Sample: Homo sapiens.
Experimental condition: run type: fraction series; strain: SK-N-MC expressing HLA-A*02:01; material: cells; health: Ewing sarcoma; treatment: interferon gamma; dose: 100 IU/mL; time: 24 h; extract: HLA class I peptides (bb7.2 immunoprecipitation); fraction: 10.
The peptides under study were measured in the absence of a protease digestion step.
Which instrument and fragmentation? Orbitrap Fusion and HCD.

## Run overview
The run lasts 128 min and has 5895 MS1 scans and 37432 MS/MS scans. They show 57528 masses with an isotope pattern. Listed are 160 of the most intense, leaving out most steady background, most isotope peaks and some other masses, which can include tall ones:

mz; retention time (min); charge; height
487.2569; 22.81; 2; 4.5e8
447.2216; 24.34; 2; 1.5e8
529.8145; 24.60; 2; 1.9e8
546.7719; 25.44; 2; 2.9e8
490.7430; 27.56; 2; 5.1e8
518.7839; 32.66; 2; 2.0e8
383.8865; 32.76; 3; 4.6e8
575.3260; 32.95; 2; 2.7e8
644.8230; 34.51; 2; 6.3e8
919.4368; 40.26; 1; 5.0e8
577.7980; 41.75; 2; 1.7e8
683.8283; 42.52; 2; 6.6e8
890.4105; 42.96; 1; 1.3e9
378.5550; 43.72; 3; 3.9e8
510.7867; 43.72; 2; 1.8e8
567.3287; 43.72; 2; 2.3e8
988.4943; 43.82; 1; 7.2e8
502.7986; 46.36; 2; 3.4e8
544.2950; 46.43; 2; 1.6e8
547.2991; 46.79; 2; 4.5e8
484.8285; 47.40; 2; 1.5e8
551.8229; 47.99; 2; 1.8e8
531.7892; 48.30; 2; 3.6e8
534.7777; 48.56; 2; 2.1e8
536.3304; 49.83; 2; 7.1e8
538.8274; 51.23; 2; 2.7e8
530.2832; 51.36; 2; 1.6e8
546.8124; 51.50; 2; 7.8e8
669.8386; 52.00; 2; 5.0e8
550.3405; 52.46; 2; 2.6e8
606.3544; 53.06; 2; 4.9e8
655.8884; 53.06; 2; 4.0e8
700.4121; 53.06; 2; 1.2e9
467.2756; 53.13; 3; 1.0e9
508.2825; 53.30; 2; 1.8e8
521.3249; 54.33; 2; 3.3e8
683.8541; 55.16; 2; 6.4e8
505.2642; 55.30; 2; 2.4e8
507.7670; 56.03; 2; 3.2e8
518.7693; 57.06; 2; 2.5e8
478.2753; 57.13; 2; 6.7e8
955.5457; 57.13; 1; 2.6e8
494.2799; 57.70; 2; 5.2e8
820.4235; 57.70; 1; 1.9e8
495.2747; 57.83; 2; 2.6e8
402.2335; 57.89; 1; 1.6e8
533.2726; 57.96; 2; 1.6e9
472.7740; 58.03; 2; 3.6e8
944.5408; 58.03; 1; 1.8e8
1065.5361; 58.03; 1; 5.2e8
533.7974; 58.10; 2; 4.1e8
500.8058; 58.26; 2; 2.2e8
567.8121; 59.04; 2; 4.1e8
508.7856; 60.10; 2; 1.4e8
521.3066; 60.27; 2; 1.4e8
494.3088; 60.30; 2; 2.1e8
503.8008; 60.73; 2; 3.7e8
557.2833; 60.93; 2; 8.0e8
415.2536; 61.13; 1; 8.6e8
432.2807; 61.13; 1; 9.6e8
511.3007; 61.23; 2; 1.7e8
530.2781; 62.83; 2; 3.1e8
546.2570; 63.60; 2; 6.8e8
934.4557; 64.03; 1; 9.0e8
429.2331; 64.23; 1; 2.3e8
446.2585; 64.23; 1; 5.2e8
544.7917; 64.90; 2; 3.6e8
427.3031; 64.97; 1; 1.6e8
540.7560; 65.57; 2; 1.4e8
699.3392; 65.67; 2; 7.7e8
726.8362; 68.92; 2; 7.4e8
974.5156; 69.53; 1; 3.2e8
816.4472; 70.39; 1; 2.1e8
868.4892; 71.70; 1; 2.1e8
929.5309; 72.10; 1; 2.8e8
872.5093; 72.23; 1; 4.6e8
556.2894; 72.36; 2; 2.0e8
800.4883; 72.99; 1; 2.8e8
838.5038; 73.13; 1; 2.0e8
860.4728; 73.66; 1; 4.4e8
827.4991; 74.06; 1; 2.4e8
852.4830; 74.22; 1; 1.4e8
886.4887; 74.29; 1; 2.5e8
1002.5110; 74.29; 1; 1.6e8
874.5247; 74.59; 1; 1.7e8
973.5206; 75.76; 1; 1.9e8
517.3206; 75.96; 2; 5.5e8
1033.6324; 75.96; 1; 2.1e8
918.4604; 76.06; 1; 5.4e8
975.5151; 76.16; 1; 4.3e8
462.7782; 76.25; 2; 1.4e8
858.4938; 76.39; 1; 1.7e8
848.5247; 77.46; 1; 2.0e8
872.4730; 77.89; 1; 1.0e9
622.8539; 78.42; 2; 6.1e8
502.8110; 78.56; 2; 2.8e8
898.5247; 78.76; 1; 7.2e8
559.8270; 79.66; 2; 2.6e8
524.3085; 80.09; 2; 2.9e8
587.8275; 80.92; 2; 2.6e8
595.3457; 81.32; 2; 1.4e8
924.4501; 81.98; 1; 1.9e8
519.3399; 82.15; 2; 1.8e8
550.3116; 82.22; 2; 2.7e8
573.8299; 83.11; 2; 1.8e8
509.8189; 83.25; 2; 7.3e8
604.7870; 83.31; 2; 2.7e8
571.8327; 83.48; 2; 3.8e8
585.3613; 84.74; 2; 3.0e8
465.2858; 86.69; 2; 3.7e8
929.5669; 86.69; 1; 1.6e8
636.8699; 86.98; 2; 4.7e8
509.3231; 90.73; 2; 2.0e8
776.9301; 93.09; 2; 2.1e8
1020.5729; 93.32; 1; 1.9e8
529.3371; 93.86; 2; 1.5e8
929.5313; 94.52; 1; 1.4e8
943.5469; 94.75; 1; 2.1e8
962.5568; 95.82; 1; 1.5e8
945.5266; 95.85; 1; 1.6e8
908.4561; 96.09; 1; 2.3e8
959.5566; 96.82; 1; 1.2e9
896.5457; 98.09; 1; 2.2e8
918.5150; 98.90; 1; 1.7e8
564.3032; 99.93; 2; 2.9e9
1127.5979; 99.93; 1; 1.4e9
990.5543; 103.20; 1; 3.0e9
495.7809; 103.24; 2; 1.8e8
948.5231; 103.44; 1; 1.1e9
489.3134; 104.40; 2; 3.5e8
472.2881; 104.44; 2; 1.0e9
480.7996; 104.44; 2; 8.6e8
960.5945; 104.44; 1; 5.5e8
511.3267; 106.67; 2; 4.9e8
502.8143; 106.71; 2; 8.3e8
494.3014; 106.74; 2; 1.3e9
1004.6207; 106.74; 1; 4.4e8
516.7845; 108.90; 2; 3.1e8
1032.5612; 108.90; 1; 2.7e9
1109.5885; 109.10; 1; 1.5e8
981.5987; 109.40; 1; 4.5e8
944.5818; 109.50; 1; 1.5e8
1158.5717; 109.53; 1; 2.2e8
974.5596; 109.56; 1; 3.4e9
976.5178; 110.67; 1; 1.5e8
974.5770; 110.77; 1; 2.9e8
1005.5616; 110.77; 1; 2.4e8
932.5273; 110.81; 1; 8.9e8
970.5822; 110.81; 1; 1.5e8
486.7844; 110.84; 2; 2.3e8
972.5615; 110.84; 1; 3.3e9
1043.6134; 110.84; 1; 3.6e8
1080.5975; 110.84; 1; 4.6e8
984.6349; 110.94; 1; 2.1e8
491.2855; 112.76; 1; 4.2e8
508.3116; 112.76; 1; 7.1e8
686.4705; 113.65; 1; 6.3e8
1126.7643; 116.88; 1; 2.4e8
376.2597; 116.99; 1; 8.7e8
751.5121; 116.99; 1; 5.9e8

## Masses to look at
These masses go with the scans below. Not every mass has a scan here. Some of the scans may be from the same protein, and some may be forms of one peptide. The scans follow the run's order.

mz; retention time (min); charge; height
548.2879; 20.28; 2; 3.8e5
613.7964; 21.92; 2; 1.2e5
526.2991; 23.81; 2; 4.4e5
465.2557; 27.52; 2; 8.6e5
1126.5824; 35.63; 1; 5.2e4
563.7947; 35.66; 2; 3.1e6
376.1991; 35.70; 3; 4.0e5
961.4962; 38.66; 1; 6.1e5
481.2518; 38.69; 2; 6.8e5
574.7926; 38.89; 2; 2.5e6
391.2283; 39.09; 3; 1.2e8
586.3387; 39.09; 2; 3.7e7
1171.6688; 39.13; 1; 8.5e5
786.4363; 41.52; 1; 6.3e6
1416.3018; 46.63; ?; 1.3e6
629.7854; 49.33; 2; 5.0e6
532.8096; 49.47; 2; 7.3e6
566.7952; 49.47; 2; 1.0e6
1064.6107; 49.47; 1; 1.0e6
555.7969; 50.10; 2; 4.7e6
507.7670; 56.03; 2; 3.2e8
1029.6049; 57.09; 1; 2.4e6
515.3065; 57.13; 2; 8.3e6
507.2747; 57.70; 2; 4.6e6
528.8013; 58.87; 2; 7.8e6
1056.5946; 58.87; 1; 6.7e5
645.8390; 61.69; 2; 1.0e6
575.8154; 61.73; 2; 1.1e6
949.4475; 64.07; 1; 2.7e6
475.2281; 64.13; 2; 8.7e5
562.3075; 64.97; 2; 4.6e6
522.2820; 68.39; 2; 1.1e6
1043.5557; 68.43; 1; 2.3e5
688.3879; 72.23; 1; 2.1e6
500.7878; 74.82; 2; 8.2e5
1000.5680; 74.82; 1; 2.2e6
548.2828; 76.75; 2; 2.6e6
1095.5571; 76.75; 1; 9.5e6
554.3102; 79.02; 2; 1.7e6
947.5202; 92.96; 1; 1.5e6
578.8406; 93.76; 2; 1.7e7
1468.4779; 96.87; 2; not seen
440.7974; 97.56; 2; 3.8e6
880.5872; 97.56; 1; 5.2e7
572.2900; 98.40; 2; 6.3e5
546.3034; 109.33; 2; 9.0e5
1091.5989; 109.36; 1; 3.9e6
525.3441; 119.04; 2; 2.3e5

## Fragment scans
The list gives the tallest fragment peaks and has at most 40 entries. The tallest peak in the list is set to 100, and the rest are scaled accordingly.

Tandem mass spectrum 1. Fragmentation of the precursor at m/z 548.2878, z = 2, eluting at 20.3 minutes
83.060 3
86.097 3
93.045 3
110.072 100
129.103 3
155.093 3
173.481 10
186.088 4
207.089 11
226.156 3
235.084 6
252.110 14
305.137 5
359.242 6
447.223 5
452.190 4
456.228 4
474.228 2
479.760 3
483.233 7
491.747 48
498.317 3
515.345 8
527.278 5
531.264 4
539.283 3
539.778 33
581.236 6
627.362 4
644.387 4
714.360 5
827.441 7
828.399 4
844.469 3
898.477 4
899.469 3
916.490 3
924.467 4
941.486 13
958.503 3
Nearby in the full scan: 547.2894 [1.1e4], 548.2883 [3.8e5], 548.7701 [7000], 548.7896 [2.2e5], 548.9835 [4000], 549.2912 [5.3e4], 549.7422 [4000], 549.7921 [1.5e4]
Identified fragments:
* 86.097 = imm(L/I)
* 110.072 = imm(H)
* 186.088 = int(NA)
* 235.084 = b2-NH3
* 252.110 = b2
* 305.137 = b3-H2O
* 359.242 = y3
* 447.223 = b7²⁺
* 452.190 = b4
* 474.228 = b8-NH3²⁺
* 479.760 = y8²⁺
* 498.317 = y4-NH3
* 515.345 = y4
* 539.283 = prec-H2O²⁺
* 539.778 = prec-NH3²⁺
* 581.236 = b5
* 627.362 = y5-NH3
* 644.387 = y5
* 827.441 = y7-NH3
* 844.469 = y7
* 941.486 = y8-NH3
* 958.503 = y8
Possible identities:
1. HNAEERRAL: 0.99
Source protein: mRNA decay activator protein ZFP36L1 (ZFP36L1, Q07352)

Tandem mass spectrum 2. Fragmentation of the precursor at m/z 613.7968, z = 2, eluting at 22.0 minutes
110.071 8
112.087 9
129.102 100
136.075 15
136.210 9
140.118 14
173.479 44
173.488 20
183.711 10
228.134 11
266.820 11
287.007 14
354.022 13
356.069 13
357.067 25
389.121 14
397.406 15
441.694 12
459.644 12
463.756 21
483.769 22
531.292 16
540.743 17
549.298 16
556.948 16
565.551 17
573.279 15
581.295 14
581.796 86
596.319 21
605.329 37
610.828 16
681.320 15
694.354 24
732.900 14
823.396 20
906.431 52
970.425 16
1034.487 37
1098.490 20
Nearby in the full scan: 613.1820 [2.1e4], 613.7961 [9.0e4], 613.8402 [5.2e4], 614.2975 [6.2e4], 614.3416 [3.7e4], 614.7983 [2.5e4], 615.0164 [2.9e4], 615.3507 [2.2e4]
Identified fragments:
* 112.087 = imm(R-NH3)
* 136.075 = imm(Y)
* 228.134 = y2-H2O
* 531.292 = y4
* 540.743 = y8-H2O²⁺
* 581.796 = prec-CH4SO²⁺
* 694.354 = y5
* 823.396 = y6
* 906.431 = y7-CH4SO
* 970.425 = y7
* 1034.487 = y8-CH4SO
* 1098.490 = y8
Possible identities:
1. KQM(+15.99)EYERQV: 0.90
Source protein: ATP-binding cassette sub-family F member 1 (ABCF1, Q8NE71)

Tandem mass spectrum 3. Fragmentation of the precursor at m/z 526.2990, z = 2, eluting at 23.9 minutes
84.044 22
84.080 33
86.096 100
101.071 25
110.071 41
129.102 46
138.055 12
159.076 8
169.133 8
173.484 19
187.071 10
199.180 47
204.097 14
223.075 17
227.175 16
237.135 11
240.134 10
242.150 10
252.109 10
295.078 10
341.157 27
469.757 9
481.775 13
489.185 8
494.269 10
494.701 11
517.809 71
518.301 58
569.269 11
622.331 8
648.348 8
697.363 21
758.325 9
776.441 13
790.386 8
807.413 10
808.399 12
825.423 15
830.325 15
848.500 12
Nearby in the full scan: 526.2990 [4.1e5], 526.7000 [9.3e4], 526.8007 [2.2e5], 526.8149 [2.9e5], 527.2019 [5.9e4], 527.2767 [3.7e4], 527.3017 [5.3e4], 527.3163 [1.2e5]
Identified fragments:
* 84.044 = imm(E-H2O)
* 84.080 = imm(K-NH3)
* 86.096 = imm(L/I)
* 101.071 = imm(Q)
* 110.071 = imm(H)
* 187.071 = y2-NH3
* 199.180 = a2
* 204.097 = y2
* 227.175 = b2
* 237.135 = int(VH)
* 242.150 = int(LQ)
* 252.109 = int(HN)
* 341.157 = y3
* 469.757 = y8²⁺
* 481.775 = b8²⁺
* 494.269 = int(KEVH)
* 569.269 = y5
* 697.363 = y6
* 807.413 = y7-H2O
* 808.399 = y7-NH3
* 825.423 = y7
* 848.500 = b7
Possible identities:
1. LLQKEVHNA: 0.99
Source protein: Rab GTPase-binding effector protein 1 (RABEP1, Q15276)

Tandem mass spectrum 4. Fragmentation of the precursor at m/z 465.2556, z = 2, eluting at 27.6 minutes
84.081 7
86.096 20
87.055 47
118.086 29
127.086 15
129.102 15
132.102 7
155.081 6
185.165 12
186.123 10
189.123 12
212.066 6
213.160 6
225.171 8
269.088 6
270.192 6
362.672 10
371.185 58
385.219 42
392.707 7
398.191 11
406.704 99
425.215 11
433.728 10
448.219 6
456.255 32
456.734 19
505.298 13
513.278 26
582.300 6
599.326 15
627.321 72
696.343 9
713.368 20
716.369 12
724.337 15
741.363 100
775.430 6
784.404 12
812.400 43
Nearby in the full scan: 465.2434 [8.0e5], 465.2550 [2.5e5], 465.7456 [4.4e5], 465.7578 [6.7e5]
Identified fragments:
* 84.081 = imm(K-NH3)
* 86.096 = imm(L/I)
* 87.055 = imm(N)
* 127.086 = a2
* 132.102 = y1
* 155.081 = b2
* 425.215 = b5
* 456.255 = prec-H2O²⁺
* 505.298 = y5
* 775.430 = y8
Possible identities:
1. GPNGVGKSTL: 0.45
Source protein: ATP-binding cassette sub-family F member 1 (ABCF1, Q8NE71), if the peptide is right

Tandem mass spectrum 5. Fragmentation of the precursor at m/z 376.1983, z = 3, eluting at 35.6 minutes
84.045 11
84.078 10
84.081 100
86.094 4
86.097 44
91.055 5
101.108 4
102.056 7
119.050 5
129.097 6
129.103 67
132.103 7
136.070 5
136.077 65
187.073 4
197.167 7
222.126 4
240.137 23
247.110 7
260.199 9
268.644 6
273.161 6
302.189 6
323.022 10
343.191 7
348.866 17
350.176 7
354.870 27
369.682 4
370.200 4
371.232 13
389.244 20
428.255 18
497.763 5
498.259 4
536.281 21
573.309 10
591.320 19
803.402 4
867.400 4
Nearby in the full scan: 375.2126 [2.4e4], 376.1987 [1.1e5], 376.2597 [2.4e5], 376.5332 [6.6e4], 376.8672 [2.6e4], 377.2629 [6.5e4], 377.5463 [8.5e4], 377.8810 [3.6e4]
Identified fragments:
* 84.045 = imm(E-H2O)
* 84.081 = imm(K-NH3)
* 86.097 = imm(L/I)
* 101.108 = a1
* 102.056 = imm(E)
* 132.103 = y1
* 136.077 = imm(Y)
* 187.073 = int(GE)
* 260.199 = y2
* 268.644 = y4²⁺
* 350.176 = y5²⁺
* 354.870 = prec-CH4SO³⁺
* 369.682 = b6²⁺
* 370.200 = prec-H2O³⁺
* 371.232 = y3-H2O
* 389.244 = y3
* 428.255 = b4
* 536.281 = y4
* 573.309 = b5-H2O
* 591.320 = b5
* 803.402 = b7-CH4SO
* 867.400 = b7
Possible identities:
1. KLGEYM(+15.99)EKL: 0.99
Source protein: Protein Niban 2 (NIBAN2, Q96TA1)

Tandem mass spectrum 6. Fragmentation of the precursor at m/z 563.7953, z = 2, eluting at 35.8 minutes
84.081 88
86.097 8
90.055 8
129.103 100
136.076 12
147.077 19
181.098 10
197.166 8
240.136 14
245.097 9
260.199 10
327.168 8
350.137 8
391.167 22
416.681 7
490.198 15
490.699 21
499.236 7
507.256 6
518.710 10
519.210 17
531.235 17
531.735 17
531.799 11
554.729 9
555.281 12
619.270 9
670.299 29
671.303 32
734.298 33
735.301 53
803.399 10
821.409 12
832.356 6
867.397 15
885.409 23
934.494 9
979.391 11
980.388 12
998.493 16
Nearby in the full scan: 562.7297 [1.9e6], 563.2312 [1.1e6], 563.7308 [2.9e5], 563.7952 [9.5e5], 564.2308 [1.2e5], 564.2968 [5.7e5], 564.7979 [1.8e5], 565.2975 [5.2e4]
Identified fragments:
* 84.081 = imm(K-NH3)
* 86.097 = imm(L/I)
* 136.076 = imm(Y)
* 260.199 = y2
* 531.799 = prec-CH4SO²⁺
* 555.281 = prec-NH3²⁺
* 803.399 = b7-CH4SO
* 821.409 = y7-CH4SO
* 867.397 = b7
* 885.409 = y7
* 934.494 = y8-CH4SO
* 998.493 = y8
Possible identities:
1. KLGEYM(+15.99)EKL: 0.90
Source protein: Protein Niban 2 (NIBAN2, Q96TA1)

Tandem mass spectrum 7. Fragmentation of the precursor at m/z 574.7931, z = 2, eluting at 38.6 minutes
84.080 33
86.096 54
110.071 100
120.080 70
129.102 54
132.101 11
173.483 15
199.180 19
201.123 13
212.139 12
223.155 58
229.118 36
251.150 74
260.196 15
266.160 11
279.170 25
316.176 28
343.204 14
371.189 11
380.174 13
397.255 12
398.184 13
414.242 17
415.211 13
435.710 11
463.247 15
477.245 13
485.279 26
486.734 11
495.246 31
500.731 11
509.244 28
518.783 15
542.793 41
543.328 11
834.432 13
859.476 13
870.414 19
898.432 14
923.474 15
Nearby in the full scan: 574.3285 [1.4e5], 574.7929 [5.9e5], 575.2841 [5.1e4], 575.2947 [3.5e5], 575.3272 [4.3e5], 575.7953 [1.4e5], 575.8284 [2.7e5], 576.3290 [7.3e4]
Identified fragments:
* 84.080 = imm(K-NH3)
* 86.096 = imm(L/I)
* 110.071 = imm(H)
* 120.080 = imm(F)
* 132.101 = y1
* 223.155 = a2
* 251.150 = b2
* 279.170 = y2
* 371.189 = b6²⁺
* 380.174 = b3-H2O
* 398.184 = b3
* 435.710 = b7²⁺
* 500.731 = b8-NH3²⁺
* 509.244 = b8²⁺
* 542.793 = prec-CH4SO²⁺
* 834.432 = y7-CH4SO
* 870.414 = b7
* 898.432 = y7
Possible identities:
1. HLM(+15.99)KSQEFL: 0.99
Source protein: Vascular cell adhesion protein 1 (VCAM1, P19320)

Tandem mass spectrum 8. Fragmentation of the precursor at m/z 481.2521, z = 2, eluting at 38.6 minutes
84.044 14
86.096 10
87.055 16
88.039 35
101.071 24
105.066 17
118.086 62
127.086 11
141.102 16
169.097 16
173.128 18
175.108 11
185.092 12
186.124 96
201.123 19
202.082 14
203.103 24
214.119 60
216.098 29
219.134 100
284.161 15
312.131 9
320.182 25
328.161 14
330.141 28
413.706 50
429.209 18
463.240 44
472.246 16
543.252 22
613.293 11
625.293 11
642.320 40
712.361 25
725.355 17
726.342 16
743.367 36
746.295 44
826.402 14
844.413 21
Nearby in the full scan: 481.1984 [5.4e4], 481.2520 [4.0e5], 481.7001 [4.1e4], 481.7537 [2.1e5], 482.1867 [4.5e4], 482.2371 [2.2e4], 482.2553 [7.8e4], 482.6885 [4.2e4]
Identified fragments:
* 84.044 = imm(Q-NH3)
* 87.055 = a1
* 101.071 = imm(Q)
* 118.086 = y1
* 175.108 = int(TT-CO)
* 185.092 = int(TT-H2O)
* 186.124 = a2
* 201.123 = y2-H2O
* 202.082 = int(NS)
* 203.103 = int(TT)
* 214.119 = b2
* 216.098 = int(SQ)
* 219.134 = y2
* 312.131 = int(NSQ-H2O)
* 320.182 = y3
* 328.161 = b3
* 330.141 = int(NSQ)
* 429.209 = int(VNSQ)
* 472.246 = prec-H2O²⁺
* 543.252 = b5
* 625.293 = b6-NH3
* 642.320 = b6
* 725.355 = b7-H2O
* 726.342 = b7-NH3
* 743.367 = b7
* 826.402 = b8-H2O
* 844.413 = b8
Possible identities:
1. NVNSQVTTV: 0.99
Source protein: Palmitoyl-protein thioesterase 1 (PPT1, P50897)

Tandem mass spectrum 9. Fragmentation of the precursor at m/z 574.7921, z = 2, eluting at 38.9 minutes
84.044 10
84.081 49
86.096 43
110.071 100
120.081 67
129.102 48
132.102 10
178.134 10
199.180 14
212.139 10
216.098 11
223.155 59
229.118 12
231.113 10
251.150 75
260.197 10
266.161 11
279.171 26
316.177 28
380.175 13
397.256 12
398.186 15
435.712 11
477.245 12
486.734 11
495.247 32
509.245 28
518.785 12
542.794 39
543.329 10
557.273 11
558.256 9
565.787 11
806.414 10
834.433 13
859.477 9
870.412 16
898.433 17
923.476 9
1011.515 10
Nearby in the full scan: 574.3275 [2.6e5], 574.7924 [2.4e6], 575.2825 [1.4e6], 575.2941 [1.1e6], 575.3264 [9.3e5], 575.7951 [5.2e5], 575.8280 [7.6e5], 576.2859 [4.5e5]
The same precursor as scan 7 and at about the same time. Shared peaks include that scan's b2, b3, b7, b7²⁺, b8²⁺, y1, y2 and y7.
Identified fragments:
* 84.044 = imm(E-H2O)
* 84.081 = imm(K-NH3)
* 86.096 = imm(L/I)
* 110.071 = imm(H)
* 120.081 = imm(F)
* 132.102 = y1
* 216.098 = int(SQ)
* 223.155 = a2
* 251.150 = b2
* 279.171 = y2
* 380.175 = b3-H2O
* 398.186 = b3
* 435.712 = b7²⁺
* 509.245 = b8²⁺
* 542.794 = prec-CH4SO²⁺
* 565.787 = prec-H2O²⁺
* 806.414 = b7-CH4SO
* 834.433 = y7-CH4SO
* 870.412 = b7
* 898.433 = y7
* 1011.515 = y8
Possible identities:
1. HLM(+15.99)KSQEFL: 0.99
Source protein: Vascular cell adhesion protein 1 (VCAM1, P19320)

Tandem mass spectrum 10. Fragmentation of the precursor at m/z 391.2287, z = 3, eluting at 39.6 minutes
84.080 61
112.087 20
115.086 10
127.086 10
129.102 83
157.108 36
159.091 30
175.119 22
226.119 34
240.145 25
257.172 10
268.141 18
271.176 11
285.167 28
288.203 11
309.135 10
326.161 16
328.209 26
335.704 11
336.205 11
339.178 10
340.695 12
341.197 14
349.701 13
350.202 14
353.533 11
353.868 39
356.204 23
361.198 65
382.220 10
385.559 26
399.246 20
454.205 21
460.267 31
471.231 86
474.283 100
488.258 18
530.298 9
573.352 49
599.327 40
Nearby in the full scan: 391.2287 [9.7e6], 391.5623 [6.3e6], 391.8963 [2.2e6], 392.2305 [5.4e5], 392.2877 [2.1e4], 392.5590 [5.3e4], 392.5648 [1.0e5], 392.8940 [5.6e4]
Identified fragments:
* 84.080 = imm(K-NH3)
* 112.087 = imm(R-NH3)
* 159.091 = imm(W)
* 257.172 = a2
* 268.141 = b2-NH3
* 271.176 = y2-NH3
* 285.167 = b2
* 288.203 = y2
* 328.209 = a3
* 339.178 = b3-NH3
* 340.695 = b6-H2O²⁺
* 349.701 = b6²⁺
* 356.204 = b3
* 454.205 = b4-NH3
* 471.231 = b4
* 474.283 = y3
* 573.352 = y4
* 599.327 = b5
Possible identities:
1. RQADKVWRL: 0.99
Source protein: Nuclear factor 1 X-type (NFIX, Q14938) (or a close relative)

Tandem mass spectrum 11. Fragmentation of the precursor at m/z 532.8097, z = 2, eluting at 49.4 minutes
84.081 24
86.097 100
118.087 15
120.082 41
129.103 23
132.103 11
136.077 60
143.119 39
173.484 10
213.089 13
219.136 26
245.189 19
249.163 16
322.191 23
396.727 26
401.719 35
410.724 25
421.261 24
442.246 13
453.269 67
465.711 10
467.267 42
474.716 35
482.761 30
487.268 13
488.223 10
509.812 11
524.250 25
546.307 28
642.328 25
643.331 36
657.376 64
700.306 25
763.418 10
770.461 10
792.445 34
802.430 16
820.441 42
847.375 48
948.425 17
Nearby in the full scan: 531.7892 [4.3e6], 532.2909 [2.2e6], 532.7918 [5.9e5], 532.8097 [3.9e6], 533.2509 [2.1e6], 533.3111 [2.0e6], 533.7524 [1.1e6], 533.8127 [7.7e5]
Identified fragments:
* 84.081 = imm(K-NH3)
* 86.097 = imm(L/I)
* 132.103 = y1
* 136.077 = imm(Y)
* 143.119 = a2
* 245.189 = y2
* 401.719 = b7-H2O²⁺
* 410.724 = b7²⁺
* 442.246 = b4
* 467.267 = b8²⁺
* 487.268 = int(DRSK)
* 657.376 = b6
* 792.445 = a7
* 802.430 = b7-H2O
* 820.441 = b7
Possible identities:
1. GLDRSKYLL: 0.95
Source protein: RNA helicase aquarius (AQR, O60306)
Looks chimeric with: KM(+15.99)PDPDFTV (2+), giving y1 118.087, y2 219.136, b4 488.223, b6 700.306, b7 847.375, b8 948.425

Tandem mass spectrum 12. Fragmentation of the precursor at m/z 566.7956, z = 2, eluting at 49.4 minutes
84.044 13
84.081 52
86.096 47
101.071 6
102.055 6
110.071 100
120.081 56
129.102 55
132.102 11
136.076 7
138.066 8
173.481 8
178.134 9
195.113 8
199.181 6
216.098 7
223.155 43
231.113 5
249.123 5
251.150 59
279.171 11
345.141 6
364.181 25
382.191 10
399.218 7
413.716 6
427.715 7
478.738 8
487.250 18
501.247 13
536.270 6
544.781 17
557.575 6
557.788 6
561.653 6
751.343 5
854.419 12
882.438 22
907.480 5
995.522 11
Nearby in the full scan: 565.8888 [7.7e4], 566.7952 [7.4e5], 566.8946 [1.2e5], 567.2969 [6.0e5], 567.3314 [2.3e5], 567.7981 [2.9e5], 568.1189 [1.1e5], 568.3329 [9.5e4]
Relative to scan 9, the neutral mass is about 15.99 Da lighter. Shared peaks include scan 9's b2, y1 and y2. Shifted by that mass, divided by the ion's charge: that scan's b3 to 382.191, b7 to 854.419, b7²⁺ to 427.715, b8²⁺ to 501.247, y7 to 882.438.
Identified fragments:
* 84.044 = imm(E-H2O)
* 84.081 = imm(K-NH3)
* 86.096 = imm(L/I)
* 101.071 = imm(Q)
* 102.055 = imm(E)
* 110.071 = imm(H)
* 120.081 = imm(F)
* 132.102 = y1
* 216.098 = int(SQ)
* 223.155 = a2
* 251.150 = b2
* 279.171 = y2
* 345.141 = int(SQE)
* 364.181 = b3-H2O
* 382.191 = b3
* 427.715 = b7²⁺
* 501.247 = b8²⁺
* 536.270 = y4
* 557.788 = prec-H2O²⁺
* 854.419 = b7
* 882.438 = y7
* 995.522 = y8
Possible identities:
1. HLMKSQEFL: 0.99
Source protein: Vascular cell adhesion protein 1 (VCAM1, P19320)

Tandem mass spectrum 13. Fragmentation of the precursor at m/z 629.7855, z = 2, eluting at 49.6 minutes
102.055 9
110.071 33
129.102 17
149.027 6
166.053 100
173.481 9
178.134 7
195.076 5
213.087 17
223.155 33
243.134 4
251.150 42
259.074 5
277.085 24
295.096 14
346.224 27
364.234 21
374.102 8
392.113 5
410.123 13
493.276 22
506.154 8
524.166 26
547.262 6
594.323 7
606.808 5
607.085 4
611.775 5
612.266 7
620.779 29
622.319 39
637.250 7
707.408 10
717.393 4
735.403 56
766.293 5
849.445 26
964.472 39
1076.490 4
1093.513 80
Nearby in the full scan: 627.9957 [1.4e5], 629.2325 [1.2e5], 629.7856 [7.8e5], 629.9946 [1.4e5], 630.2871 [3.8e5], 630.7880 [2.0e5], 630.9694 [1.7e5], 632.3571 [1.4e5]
Identified fragments:
* 102.055 = imm(E)
* 110.071 = imm(H)
* 166.053 = y1
* 223.155 = a2
* 243.134 = int(IE)
* 251.150 = b2
* 277.085 = y2-H2O
* 295.096 = y2
* 346.224 = b3-H2O
* 364.234 = b3
* 392.113 = y3-H2O
* 410.123 = y3
* 493.276 = b4
* 506.154 = y4-H2O
* 524.166 = y4
* 547.262 = b9²⁺
* 594.323 = a5
* 620.779 = prec-H2O²⁺
* 622.319 = b5
* 637.250 = y5
* 707.408 = a6
* 717.393 = b6-H2O
* 735.403 = b6
* 766.293 = y6
* 849.445 = b7
* 964.472 = b8
* 1076.490 = b9-NH3
* 1093.513 = b9
Possible identities:
1. HLIEEINDEM(+15.99): 0.99
Source protein: Protein mono-ADP-ribosyltransferase PARP14 (PARP14, Q460N5)

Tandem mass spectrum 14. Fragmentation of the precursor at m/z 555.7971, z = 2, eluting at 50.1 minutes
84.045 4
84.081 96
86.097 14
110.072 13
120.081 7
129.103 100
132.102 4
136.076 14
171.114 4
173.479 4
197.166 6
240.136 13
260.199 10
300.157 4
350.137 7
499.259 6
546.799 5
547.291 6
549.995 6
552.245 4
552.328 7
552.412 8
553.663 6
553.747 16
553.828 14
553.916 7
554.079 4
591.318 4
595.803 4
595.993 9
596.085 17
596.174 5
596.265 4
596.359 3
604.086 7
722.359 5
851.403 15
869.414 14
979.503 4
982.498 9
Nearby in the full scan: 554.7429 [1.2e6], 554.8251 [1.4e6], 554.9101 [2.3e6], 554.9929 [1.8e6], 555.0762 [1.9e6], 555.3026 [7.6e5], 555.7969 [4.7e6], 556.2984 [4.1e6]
Compared with scan 5, this peptide measures about 15.99 Da lighter. The peaks in common include scan 5's b5, y1 and y2. Moved by the same mass: that scan's b7 to 851.403.
Identified fragments:
* 84.045 = imm(E-H2O)
* 84.081 = imm(K-NH3)
* 86.097 = imm(L/I)
* 132.102 = y1
* 136.076 = imm(Y)
* 260.199 = y2
* 300.157 = int(LGE)
* 350.137 = int(GEY)
* 546.799 = prec-H2O²⁺
* 547.291 = prec-NH3²⁺
* 591.318 = b5
* 722.359 = b6
* 851.403 = b7
* 869.414 = y7
* 979.503 = b8
* 982.498 = y8
Possible identities:
1. KLGEYMEKL: 0.99
Source protein: Protein Niban 2 (NIBAN2, Q96TA1)

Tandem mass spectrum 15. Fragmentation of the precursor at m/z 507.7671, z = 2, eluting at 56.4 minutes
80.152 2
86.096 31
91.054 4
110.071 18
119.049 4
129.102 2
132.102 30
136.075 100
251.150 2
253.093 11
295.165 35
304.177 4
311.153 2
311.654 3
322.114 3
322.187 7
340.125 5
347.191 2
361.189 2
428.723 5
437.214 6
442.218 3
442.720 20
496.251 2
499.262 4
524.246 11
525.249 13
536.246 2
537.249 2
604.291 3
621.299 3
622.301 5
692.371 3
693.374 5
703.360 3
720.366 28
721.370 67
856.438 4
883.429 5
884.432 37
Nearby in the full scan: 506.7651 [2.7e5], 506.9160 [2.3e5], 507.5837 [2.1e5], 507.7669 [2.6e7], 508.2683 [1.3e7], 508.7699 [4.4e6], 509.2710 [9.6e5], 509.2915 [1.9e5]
Identified fragments:
* 86.096 = imm(L/I)
* 110.071 = imm(H)
* 132.102 = y1
* 136.075 = imm(Y)
* 251.150 = b2
* 295.165 = y2
* 442.218 = b8²⁺
* 692.371 = a7
* 720.366 = b7
* 883.429 = b8
Possible identities:
1. HLGPSDIYL: 0.35
2. IHPADSVYL: 0.25
Source protein: Phosphatidate phosphatase LPIN3 (LPIN3, Q9BQK8), if the peptide is right

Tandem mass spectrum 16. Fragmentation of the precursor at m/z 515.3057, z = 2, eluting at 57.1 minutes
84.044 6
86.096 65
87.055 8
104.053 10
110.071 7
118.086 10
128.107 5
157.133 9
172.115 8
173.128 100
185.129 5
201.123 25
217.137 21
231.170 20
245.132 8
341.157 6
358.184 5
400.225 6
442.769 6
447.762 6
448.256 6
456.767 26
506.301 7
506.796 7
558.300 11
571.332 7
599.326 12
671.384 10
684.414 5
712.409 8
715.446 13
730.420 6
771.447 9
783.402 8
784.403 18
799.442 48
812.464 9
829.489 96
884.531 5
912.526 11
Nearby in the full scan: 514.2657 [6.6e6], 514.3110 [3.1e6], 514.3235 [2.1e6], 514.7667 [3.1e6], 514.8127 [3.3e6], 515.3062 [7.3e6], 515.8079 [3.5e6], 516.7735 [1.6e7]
Identified fragments:
* 84.044 = imm(Q-NH3)
* 86.096 = imm(L/I)
* 87.055 = imm(N)
* 118.086 = y1
* 173.128 = a2
* 201.123 = b2
* 231.170 = y2
* 358.184 = int(NSR)
* 400.225 = b7²⁺
* 447.762 = b8-H2O²⁺
* 448.256 = b8-NH3²⁺
* 456.767 = b8²⁺
* 506.301 = prec-H2O²⁺
* 506.796 = prec-NH3²⁺
* 558.300 = b5
* 671.384 = b6
* 715.446 = y6
* 771.447 = a7
* 799.442 = b7
* 812.464 = y7-NH3
* 829.489 = y7
* 884.531 = a8
* 912.526 = b8
Possible identities:
1. SINSRLQLV: 0.99
Source protein: Large ribosomal subunit protein eL30 (RPL30, P62888)

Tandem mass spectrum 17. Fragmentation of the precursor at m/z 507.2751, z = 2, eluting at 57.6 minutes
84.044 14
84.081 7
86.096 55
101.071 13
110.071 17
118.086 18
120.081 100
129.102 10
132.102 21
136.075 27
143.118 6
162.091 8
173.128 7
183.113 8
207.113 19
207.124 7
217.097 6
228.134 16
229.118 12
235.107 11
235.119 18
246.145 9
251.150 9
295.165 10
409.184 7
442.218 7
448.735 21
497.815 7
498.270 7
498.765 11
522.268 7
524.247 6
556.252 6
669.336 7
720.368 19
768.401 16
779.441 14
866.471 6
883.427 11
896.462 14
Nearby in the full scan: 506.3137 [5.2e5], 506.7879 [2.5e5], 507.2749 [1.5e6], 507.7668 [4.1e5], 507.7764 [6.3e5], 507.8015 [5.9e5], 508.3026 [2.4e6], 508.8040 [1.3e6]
Identified fragments:
* 84.044 = imm(Q-NH3)
* 86.096 = imm(L/I)
* 101.071 = imm(Q)
* 110.071 = imm(H)
* 118.086 = y1
* 120.081 = imm(F)
* 207.113 = a2
* 207.124 = int(PH-CO)
* 217.097 = b2-H2O
* 228.134 = y2-H2O
* 229.118 = y2-NH3
* 235.107 = b2
* 235.119 = int(PH)
* 246.145 = y2
* 251.150 = int(HL)
* 409.184 = int(SSPH)
* 448.735 = b8²⁺
* 498.270 = prec-H2O²⁺
* 498.765 = prec-NH3²⁺
* 556.252 = b5
* 669.336 = b6
* 768.401 = b7
* 779.441 = y7
* 866.471 = y8
* 896.462 = b8
Possible identities:
1. FSSPHLVQV: 0.99
Source protein: Folylpolyglutamate synthase, mitochondrial (FPGS, Q05932)

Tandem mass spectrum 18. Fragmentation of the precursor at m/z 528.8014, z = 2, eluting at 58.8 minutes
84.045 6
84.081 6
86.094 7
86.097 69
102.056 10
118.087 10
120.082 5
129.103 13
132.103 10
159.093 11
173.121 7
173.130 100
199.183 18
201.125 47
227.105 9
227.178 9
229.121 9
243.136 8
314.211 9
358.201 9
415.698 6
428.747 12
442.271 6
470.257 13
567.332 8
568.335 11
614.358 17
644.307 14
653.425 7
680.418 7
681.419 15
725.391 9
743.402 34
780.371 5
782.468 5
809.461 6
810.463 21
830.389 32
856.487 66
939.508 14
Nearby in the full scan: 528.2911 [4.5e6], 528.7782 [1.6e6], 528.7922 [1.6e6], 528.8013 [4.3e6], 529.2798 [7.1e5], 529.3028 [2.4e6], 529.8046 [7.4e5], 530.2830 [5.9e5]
Identified fragments:
* 84.045 = imm(E-H2O)
* 84.081 = imm(K-NH3)
* 86.097 = imm(L/I)
* 102.056 = imm(E)
* 132.103 = y1
* 173.130 = a2
* 199.183 = int(LL-CO)
* 201.125 = b2
* 227.105 = int(PE)
* 227.178 = int(LL)
* 243.136 = y2-H2O
* 314.211 = b3
* 358.201 = y3
* 428.747 = y8²⁺
* 442.271 = int(LEKA)
* 614.358 = y6
* 725.391 = y7-H2O
* 743.402 = y7
* 856.487 = y8
Possible identities:
1. SLLEKAGPEL: 0.99
Source protein: Protein mono-ADP-ribosyltransferase PARP14 (PARP14, Q460N5)

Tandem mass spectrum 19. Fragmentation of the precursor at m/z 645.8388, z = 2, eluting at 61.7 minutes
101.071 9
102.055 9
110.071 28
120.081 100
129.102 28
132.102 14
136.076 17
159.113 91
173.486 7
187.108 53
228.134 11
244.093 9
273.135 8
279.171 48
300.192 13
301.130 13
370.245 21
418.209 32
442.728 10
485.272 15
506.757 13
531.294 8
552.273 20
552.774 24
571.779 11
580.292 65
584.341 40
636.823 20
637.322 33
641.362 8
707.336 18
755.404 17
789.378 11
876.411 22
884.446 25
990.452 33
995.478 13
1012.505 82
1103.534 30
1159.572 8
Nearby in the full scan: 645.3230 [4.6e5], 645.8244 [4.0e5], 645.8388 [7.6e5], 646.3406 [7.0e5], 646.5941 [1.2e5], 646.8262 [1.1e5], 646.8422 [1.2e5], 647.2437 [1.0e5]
Identified fragments:
* 101.071 = imm(Q)
* 102.055 = imm(E)
* 120.081 = imm(F)
* 132.102 = y1
* 244.093 = int(QD)
* 279.171 = y2
* 370.245 = b3
* 442.728 = b8²⁺
* 485.272 = b4
* 506.757 = b9²⁺
* 571.779 = b10-NH3²⁺
* 580.292 = b10²⁺
* 584.341 = b5
* 637.322 = prec-NH3²⁺
* 641.362 = b6
* 707.336 = y6
* 755.404 = b7
* 789.378 = y7-NH3
* 884.446 = b8
* 995.478 = b9-NH3
* 1012.505 = b9
* 1159.572 = b10
Possible identities:
1. KLQDVGNEQFL: 0.99
Source protein: Threonine synthase-like 1 (THNSL1, Q8IYQ7)

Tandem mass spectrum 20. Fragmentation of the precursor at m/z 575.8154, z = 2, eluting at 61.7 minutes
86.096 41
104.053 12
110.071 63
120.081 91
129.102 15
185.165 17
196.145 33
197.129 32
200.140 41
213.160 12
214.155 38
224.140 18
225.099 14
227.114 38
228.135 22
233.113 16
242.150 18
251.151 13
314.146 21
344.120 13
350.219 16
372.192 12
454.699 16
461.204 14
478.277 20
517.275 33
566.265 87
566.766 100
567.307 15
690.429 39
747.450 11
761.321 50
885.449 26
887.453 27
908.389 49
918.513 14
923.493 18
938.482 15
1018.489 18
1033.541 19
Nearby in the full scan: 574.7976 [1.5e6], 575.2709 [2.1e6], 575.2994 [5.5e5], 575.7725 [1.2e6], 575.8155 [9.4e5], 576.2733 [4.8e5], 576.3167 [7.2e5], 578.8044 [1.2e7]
Identified fragments:
* 86.096 = imm(L/I)
* 110.071 = imm(H)
* 200.140 = a2
* 228.135 = b2
* 233.113 = y2
* 344.120 = int(GGND)
* 350.219 = int(IHV)
* 461.204 = y5
* 478.277 = b4
* 517.275 = b10²⁺
* 567.307 = prec-NH3²⁺
* 690.429 = b6
* 747.450 = b7
* 918.513 = b9
* 923.493 = y9
* 1033.541 = b10
Possible identities:
1. NIIHVIGGNDV: 0.99
Source protein: Protein mono-ADP-ribosyltransferase PARP14 (PARP14, Q460N5)

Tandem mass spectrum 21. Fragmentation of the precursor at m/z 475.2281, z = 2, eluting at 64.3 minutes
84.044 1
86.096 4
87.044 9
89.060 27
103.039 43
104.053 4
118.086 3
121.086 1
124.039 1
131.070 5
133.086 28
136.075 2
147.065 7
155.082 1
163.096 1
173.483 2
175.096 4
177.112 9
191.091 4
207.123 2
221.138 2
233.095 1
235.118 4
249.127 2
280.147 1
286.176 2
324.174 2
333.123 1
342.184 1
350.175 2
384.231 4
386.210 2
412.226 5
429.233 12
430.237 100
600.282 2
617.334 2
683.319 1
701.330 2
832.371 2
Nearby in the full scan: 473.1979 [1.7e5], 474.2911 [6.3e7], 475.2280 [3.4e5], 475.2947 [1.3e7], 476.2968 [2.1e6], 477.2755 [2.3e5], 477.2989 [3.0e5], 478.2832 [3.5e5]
Identified fragments:
* 84.044 = imm(Q-NH3)
* 86.096 = imm(L/I)
* 104.053 = imm(M)
* 118.086 = y1
* 249.127 = y2
* 333.123 = b3
* 350.175 = y3
* 600.282 = b6
* 617.334 = y6
* 683.319 = b7-H2O
* 701.330 = b7
* 832.371 = b8
Possible identities:
1. GM(+15.99)QPGLTMV: 0.90
Source protein: RNA helicase aquarius (AQR, O60306)

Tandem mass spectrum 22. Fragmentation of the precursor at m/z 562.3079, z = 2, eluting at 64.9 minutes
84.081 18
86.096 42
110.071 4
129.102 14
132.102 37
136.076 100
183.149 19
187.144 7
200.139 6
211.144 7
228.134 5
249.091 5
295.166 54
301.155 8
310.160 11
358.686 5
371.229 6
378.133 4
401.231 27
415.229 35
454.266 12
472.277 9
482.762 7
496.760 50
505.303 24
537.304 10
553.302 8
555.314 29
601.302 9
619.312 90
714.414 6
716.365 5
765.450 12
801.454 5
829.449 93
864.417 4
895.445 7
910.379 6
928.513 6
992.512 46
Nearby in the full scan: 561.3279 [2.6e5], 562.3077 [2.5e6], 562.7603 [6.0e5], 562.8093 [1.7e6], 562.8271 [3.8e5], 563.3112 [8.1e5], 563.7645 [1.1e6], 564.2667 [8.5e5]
Identified fragments:
* 84.081 = imm(K-NH3)
* 86.096 = imm(L/I)
* 132.102 = y1
* 136.076 = imm(Y)
* 183.149 = int(PL-CO)
* 211.144 = int(PL)
* 249.091 = int(TM(+15.99))
* 295.166 = y2
* 301.155 = b5-H2O²⁺
* 310.160 = b5²⁺
* 358.686 = b6²⁺
* 371.229 = b3
* 378.133 = int(ETM(+15.99))
* 415.229 = b7²⁺
* 454.266 = b4-H2O
* 472.277 = b4
* 496.760 = b8²⁺
* 505.303 = y4
* 553.302 = prec-H2O²⁺
* 555.314 = b5-CH4SO
* 601.302 = b5-H2O
* 619.312 = b5
* 716.365 = b6
* 765.450 = b7-CH4SO
* 801.454 = a7
* 829.449 = b7
* 864.417 = y7-H2O
* 928.513 = b8-CH4SO
* 992.512 = b8
Possible identities:
1. KLETM(+15.99)PLYL: 0.99
Source protein: Stearoyl-CoA desaturase (SCD, O00767)

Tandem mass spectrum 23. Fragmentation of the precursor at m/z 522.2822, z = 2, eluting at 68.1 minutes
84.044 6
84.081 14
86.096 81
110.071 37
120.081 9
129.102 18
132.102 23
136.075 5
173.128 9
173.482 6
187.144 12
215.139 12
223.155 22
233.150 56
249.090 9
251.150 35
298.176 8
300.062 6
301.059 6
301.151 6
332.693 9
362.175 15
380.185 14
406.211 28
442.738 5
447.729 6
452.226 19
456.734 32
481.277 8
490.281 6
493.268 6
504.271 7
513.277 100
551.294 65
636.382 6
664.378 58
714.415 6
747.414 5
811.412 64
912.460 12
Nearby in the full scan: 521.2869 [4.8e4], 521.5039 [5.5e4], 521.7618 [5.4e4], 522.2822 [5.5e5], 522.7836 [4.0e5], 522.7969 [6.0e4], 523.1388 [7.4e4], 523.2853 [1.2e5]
Identified fragments:
* 86.096 = imm(L/I)
* 110.071 = imm(H)
* 132.102 = y1
* 215.139 = y2-H2O
* 223.155 = a2
* 233.150 = y2
* 249.090 = int(M(+15.99)T)
* 251.150 = b2
* 301.151 = int(SNV)
* 332.693 = b6²⁺
* 362.175 = y3-H2O
* 380.185 = y3
* 406.211 = b7²⁺
* 447.729 = b8-H2O²⁺
* 452.226 = b4
* 456.734 = b8²⁺
* 490.281 = prec-CH4SO²⁺
* 493.268 = y4
* 513.277 = prec-H2O²⁺
* 551.294 = b5
* 636.382 = a6
* 664.378 = b6
* 747.414 = b7-CH4SO
* 811.412 = b7
* 912.460 = b8
Possible identities:
1. HLSNVLM(+15.99)TL: 0.99
Source protein: Glucocorticoid modulatory element-binding protein 2 (GMEB2, Q9UKD1)

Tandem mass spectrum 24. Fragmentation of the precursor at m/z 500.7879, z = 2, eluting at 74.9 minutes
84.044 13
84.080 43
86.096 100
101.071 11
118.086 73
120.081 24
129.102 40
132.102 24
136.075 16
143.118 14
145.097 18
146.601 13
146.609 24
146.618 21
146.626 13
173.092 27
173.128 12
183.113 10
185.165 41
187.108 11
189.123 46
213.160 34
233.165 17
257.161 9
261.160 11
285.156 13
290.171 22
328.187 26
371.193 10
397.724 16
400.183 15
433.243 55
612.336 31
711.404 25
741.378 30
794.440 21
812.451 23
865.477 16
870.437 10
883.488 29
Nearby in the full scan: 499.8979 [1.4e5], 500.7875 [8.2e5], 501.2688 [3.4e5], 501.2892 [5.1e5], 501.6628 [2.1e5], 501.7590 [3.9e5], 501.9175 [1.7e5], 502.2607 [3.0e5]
Identified fragments:
* 86.096 = imm(L/I)
* 118.086 = y1
* 145.097 = int(TA-CO)
* 173.092 = int(TA)
* 185.165 = a2
* 189.123 = y2
* 213.160 = b2
* 285.156 = int(VGGA)
* 290.171 = y3
* 328.187 = b3
* 612.336 = b7
* 711.404 = b8
* 794.440 = b9-H2O
* 812.451 = b9
* 865.477 = b10-H2O
* 883.488 = b10
Possible identities:
1. VLDVGGAVTAV: 0.99
Source protein: Elongator complex protein 2 (ELP2, Q6IA86)

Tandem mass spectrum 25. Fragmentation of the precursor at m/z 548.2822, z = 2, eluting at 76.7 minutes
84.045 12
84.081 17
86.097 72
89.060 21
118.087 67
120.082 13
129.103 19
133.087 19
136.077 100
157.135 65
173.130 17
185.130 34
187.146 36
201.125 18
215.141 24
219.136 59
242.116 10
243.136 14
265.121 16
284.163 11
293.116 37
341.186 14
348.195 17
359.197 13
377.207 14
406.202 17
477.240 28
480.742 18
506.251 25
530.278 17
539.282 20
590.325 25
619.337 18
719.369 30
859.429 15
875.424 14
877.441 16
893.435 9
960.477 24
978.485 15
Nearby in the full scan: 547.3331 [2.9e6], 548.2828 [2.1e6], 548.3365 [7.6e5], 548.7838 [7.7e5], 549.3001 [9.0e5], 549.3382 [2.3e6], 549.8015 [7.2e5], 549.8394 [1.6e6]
Identified fragments:
* 84.045 = imm(E-H2O)
* 86.097 = imm(L/I)
* 118.087 = y1
* 136.077 = imm(Y)
* 157.135 = a2
* 185.130 = b2
* 201.125 = y2-H2O
* 215.141 = int(EL-CO)
* 219.136 = y2
* 243.136 = int(EL)
* 265.121 = int(YE-CO)
* 293.116 = int(YE)
* 348.195 = b3
* 359.197 = y4-H2O
* 377.207 = y4
* 406.202 = int(LYE)
* 477.240 = b4
* 506.251 = y5
* 539.282 = prec-H2O²⁺
* 590.325 = b5
* 619.337 = y6
* 719.369 = b6
* 859.429 = b8-H2O
* 877.441 = b8
* 893.435 = y8-H2O
* 960.477 = b9-H2O
* 978.485 = b9
Possible identities:
1. ALYELEGTTV: 0.99
Source protein: Protein mono-ADP-ribosyltransferase PARP14 (PARP14, Q460N5)

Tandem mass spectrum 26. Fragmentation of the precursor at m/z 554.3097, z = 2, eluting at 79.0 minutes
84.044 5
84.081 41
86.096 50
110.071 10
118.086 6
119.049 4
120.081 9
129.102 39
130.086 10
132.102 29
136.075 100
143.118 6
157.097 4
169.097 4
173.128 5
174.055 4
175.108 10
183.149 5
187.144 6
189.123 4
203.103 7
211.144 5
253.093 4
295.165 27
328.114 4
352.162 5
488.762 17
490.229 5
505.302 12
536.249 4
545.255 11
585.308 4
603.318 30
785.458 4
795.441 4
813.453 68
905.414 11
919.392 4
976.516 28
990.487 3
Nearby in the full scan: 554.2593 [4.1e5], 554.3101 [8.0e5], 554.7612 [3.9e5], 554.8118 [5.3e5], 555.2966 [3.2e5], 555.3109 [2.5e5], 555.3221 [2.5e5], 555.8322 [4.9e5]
Relative to scan 22, the neutral mass is about 16.00 Da lighter. Shared peaks include that scan's y1, y2 and y4. Shifted by that mass, divided by the ion's charge: that scan's b5 to 603.318, b7 to 813.453, b8 to 976.516, b8²⁺ to 488.762.
Identified fragments:
* 84.044 = imm(E-H2O)
* 84.081 = imm(K-NH3)
* 86.096 = imm(L/I)
* 132.102 = y1
* 136.075 = imm(Y)
* 183.149 = int(PL-CO)
* 211.144 = int(PL)
* 295.165 = y2
* 488.762 = b8²⁺
* 505.302 = y4
* 585.308 = b5-H2O
* 603.318 = b5
* 785.458 = a7
* 795.441 = b7-H2O
* 813.453 = b7
* 976.516 = b8
Possible identities:
1. KLETMPLYL: 0.90
Source protein: Stearoyl-CoA desaturase (SCD, O00767)

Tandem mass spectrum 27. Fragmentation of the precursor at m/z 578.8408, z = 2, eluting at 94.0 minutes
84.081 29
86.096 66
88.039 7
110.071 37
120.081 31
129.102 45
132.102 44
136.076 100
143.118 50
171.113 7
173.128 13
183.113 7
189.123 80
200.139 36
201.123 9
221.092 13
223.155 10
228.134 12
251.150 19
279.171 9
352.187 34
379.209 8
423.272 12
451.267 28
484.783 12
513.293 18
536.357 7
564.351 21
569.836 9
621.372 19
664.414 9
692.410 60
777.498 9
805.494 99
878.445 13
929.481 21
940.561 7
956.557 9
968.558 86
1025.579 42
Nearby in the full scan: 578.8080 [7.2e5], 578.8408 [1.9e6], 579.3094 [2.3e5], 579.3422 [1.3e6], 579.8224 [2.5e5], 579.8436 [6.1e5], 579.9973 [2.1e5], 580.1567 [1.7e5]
Identified fragments:
* 86.096 = imm(L/I)
* 110.071 = imm(H)
* 132.102 = y1
* 136.076 = imm(Y)
* 171.113 = y2-H2O
* 173.128 = a2
* 183.113 = b2-H2O
* 189.123 = y2
* 201.123 = b2
* 221.092 = int(YG)
* 223.155 = int(LH-CO)
* 251.150 = int(LH)
* 352.187 = y3
* 379.209 = int(HLGA)
* 423.272 = a4
* 451.267 = b4
* 484.783 = b9²⁺
* 513.293 = b10²⁺
* 536.357 = a5
* 564.351 = b5
* 569.836 = prec-H2O²⁺
* 621.372 = b6
* 664.414 = a7
* 692.410 = b7
* 777.498 = a8
* 805.494 = b8
* 940.561 = a9
* 956.557 = y9
* 968.558 = b9
* 1025.579 = b10
Possible identities:
1. SLLHLGALYGI: 0.99
Source protein: Stearoyl-CoA desaturase (SCD, O00767)

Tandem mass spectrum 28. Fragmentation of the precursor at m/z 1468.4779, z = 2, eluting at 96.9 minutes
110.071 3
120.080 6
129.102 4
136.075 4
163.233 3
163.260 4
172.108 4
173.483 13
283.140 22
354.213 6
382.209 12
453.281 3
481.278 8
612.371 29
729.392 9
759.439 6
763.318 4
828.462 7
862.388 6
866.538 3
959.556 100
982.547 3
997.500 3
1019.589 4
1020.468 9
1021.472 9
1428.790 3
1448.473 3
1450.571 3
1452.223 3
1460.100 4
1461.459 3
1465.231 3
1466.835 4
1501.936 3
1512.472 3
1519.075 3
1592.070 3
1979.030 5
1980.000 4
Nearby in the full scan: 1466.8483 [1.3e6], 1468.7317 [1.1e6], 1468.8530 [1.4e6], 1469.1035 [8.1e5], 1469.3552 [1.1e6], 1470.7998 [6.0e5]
Identified fragments: -
Possible identities: not identified

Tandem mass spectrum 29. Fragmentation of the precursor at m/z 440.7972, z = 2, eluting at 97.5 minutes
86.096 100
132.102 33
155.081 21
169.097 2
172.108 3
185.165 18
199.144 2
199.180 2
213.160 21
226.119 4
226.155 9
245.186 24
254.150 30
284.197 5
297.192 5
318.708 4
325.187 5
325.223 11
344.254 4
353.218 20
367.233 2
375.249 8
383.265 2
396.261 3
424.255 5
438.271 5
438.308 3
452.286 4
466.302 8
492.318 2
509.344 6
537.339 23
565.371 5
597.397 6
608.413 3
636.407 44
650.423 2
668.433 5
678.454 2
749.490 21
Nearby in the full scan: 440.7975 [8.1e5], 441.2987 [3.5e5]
Identified fragments:
* 86.096 = imm(L/I)
* 132.102 = y1
* 155.081 = int(PG)
* 169.097 = int(AP)
* 185.165 = a2
* 199.144 = int(VV)
* 213.160 = b2
* 226.119 = int(APG)
* 245.186 = y2
* 254.150 = int(PGV)
* 284.197 = b3
* 325.187 = int(APGV)
* 344.254 = y3
* 353.218 = int(PGVV)
* 438.271 = b5
* 466.302 = int(PGVVL)
* 509.344 = a6
* 537.339 = b6
* 597.397 = y6
* 608.413 = a7
* 636.407 = b7
* 668.433 = y7
* 749.490 = b8
Possible identities:
1. VLAPGVVLI: 0.99
Source protein: Protein mono-ADP-ribosyltransferase PARP14 (PARP14, Q460N5)

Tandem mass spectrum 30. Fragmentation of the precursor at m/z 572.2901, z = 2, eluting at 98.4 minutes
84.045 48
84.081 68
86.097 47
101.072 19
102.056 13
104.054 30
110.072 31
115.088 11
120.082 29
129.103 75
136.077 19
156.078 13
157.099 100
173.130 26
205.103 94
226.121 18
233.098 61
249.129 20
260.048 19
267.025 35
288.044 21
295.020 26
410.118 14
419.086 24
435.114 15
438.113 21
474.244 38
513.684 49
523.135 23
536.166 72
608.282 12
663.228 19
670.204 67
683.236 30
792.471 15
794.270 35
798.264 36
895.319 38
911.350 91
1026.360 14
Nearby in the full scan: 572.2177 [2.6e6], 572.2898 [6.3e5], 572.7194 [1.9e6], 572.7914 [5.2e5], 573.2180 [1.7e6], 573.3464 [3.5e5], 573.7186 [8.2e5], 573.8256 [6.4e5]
Identified fragments:
* 84.045 = imm(E-H2O)
* 86.097 = imm(L/I)
* 102.056 = imm(E)
* 110.072 = imm(H)
* 173.130 = a2
* 792.471 = b7
Possible identities:
1. SLLDHLLTEC: 0.60
Source protein: Protein mono-ADP-ribosyltransferase PARP14 (PARP14, Q460N5), if the peptide is right

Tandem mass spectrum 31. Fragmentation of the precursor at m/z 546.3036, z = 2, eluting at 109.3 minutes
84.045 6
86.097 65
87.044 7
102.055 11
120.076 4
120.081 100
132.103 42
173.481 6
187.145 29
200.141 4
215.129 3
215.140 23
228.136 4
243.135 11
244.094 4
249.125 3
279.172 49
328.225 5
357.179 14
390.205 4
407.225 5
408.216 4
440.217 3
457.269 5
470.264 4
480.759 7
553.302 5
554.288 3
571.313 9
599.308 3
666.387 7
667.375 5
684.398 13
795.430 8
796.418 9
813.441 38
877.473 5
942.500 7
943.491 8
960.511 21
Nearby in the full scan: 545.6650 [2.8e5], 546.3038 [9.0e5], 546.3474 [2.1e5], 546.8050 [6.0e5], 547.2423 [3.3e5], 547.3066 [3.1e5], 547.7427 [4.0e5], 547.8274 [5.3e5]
Identified fragments:
* 84.045 = imm(E-H2O)
* 86.097 = imm(L/I)
* 102.055 = imm(E)
* 120.081 = imm(F)
* 132.103 = y1
* 187.145 = a2
* 200.141 = int(NI-CO)
* 215.140 = b2
* 228.136 = int(NI)
* 243.135 = int(LE)
* 244.094 = int(EN)
* 279.172 = y2
* 328.225 = b3
* 357.179 = int(LEN)
* 390.205 = y3-H2O
* 408.216 = y3
* 457.269 = b4
* 470.264 = int(ILEN)
* 553.302 = b5-H2O
* 554.288 = b5-NH3
* 571.313 = b5
* 666.387 = b6-H2O
* 667.375 = b6-NH3
* 684.398 = b6
* 795.430 = b7-H2O
* 796.418 = b7-NH3
* 813.441 = b7
* 877.473 = y7
* 942.500 = b8-H2O
* 943.491 = b8-NH3
* 960.511 = b8
Possible identities:
1. TILENIEFL: 0.99
Source protein: Vascular cell adhesion protein 1 (VCAM1, P19320)

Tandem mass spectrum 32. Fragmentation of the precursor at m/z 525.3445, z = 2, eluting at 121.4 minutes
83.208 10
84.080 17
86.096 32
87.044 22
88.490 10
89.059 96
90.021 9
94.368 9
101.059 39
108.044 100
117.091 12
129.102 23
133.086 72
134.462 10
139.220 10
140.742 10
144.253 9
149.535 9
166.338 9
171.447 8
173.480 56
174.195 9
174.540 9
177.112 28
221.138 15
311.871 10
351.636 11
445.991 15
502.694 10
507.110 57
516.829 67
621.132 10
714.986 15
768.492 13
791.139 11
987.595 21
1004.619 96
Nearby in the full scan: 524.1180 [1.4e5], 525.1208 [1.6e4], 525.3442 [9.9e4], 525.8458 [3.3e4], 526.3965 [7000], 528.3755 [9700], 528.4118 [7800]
Identified fragments: -
Possible identities: no confident match

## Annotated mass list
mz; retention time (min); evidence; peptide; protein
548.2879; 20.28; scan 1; HNAEERRAL; ZFP36L1
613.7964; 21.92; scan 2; KQM(+15.99)EYERQV; ABCF1
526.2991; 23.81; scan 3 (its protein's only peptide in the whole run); LLQKEVHNA; RABEP1 (rests on one peptide)
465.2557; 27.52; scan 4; GPNGVGKSTL (only a guess); ABCF1, if the peptide is right
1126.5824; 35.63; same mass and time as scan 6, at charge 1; KLGEYM(+15.99)EKL; NIBAN2
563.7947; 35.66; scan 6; KLGEYM(+15.99)EKL; NIBAN2
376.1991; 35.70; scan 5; KLGEYM(+15.99)EKL; NIBAN2
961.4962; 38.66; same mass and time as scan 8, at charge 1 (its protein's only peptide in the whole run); NVNSQVTTV; PPT1 (rests on one peptide)
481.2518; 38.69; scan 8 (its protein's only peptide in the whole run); NVNSQVTTV; PPT1 (rests on one peptide)
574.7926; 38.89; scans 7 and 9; HLM(+15.99)KSQEFL; VCAM1
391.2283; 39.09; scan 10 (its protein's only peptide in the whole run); RQADKVWRL; NFIX (or a close relative) (rests on one peptide)
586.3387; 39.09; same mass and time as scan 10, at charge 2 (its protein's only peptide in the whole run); RQADKVWRL; NFIX (or a close relative) (rests on one peptide)
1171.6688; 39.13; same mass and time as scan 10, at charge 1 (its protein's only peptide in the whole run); RQADKVWRL; NFIX (or a close relative) (rests on one peptide)
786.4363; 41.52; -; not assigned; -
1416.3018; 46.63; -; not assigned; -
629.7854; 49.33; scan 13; HLIEEINDEM(+15.99); PARP14
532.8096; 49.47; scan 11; GLDRSKYLL; AQR
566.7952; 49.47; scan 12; HLMKSQEFL; VCAM1
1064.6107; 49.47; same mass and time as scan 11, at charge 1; GLDRSKYLL; AQR
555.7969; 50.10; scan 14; KLGEYMEKL; NIBAN2
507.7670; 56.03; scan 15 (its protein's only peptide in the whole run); HLGPSDIYL (only a guess); LPIN3, if the peptide is right (rests on one peptide)
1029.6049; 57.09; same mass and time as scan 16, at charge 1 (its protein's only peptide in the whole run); SINSRLQLV; RPL30 (rests on one peptide)
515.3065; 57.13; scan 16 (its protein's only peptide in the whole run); SINSRLQLV; RPL30 (rests on one peptide)
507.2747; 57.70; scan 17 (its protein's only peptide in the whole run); FSSPHLVQV; FPGS (rests on one peptide)
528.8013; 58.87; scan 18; SLLEKAGPEL; PARP14
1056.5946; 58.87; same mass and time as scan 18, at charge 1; SLLEKAGPEL; PARP14
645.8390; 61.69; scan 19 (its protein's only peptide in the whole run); KLQDVGNEQFL; THNSL1 (rests on one peptide)
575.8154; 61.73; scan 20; NIIHVIGGNDV; PARP14
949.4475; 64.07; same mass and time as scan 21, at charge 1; GM(+15.99)QPGLTMV; AQR
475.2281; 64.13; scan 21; GM(+15.99)QPGLTMV; AQR
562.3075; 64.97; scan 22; KLETM(+15.99)PLYL; SCD
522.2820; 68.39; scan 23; HLSNVLM(+15.99)TL; GMEB2
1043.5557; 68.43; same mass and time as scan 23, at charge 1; HLSNVLM(+15.99)TL; GMEB2
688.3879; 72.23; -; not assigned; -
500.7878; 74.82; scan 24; VLDVGGAVTAV; ELP2
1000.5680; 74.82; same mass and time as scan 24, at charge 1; VLDVGGAVTAV; ELP2
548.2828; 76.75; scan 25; ALYELEGTTV; PARP14
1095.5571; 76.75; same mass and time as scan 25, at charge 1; ALYELEGTTV; PARP14
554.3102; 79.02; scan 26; KLETMPLYL; SCD
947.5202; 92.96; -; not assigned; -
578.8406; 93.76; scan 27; SLLHLGALYGI; SCD
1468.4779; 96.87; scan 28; not assigned; -
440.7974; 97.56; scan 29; VLAPGVVLI; PARP14
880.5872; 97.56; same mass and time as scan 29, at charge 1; VLAPGVVLI; PARP14
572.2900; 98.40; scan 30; SLLDHLLTEC (uncertain); PARP14, if the peptide is right
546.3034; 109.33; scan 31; TILENIEFL; VCAM1
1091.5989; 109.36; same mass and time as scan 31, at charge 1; TILENIEFL; VCAM1
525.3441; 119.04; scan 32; not assigned; -

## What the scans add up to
- Scans 7, 9, 12 and 31: 2 peptides of Vascular cell adhesion protein 1 (VCAM1, P19320). These scans cover residues 157-165 and 445-453 of its 739 residues.
- Scans 11 and 21: 2 peptides of RNA helicase aquarius (AQR, O60306). These scans cover residues 813-821 and 1020-1028 of its 1485 residues.
- Scans 13, 18, 20, 25 and 29: 5 peptides of Protein mono-ADP-ribosyltransferase PARP14 (PARP14, Q460N5). These scans cover residues 339-348, 566-575, 797-805, 1049-1058 and 1297-1307 of its 1801 residues. Scan 30 may belong here too.
- Scans 22, 26 and 27: 2 peptides of Stearoyl-CoA desaturase (SCD, O00767). These scans cover residues 34-42 and 80-90 of its 359 residues.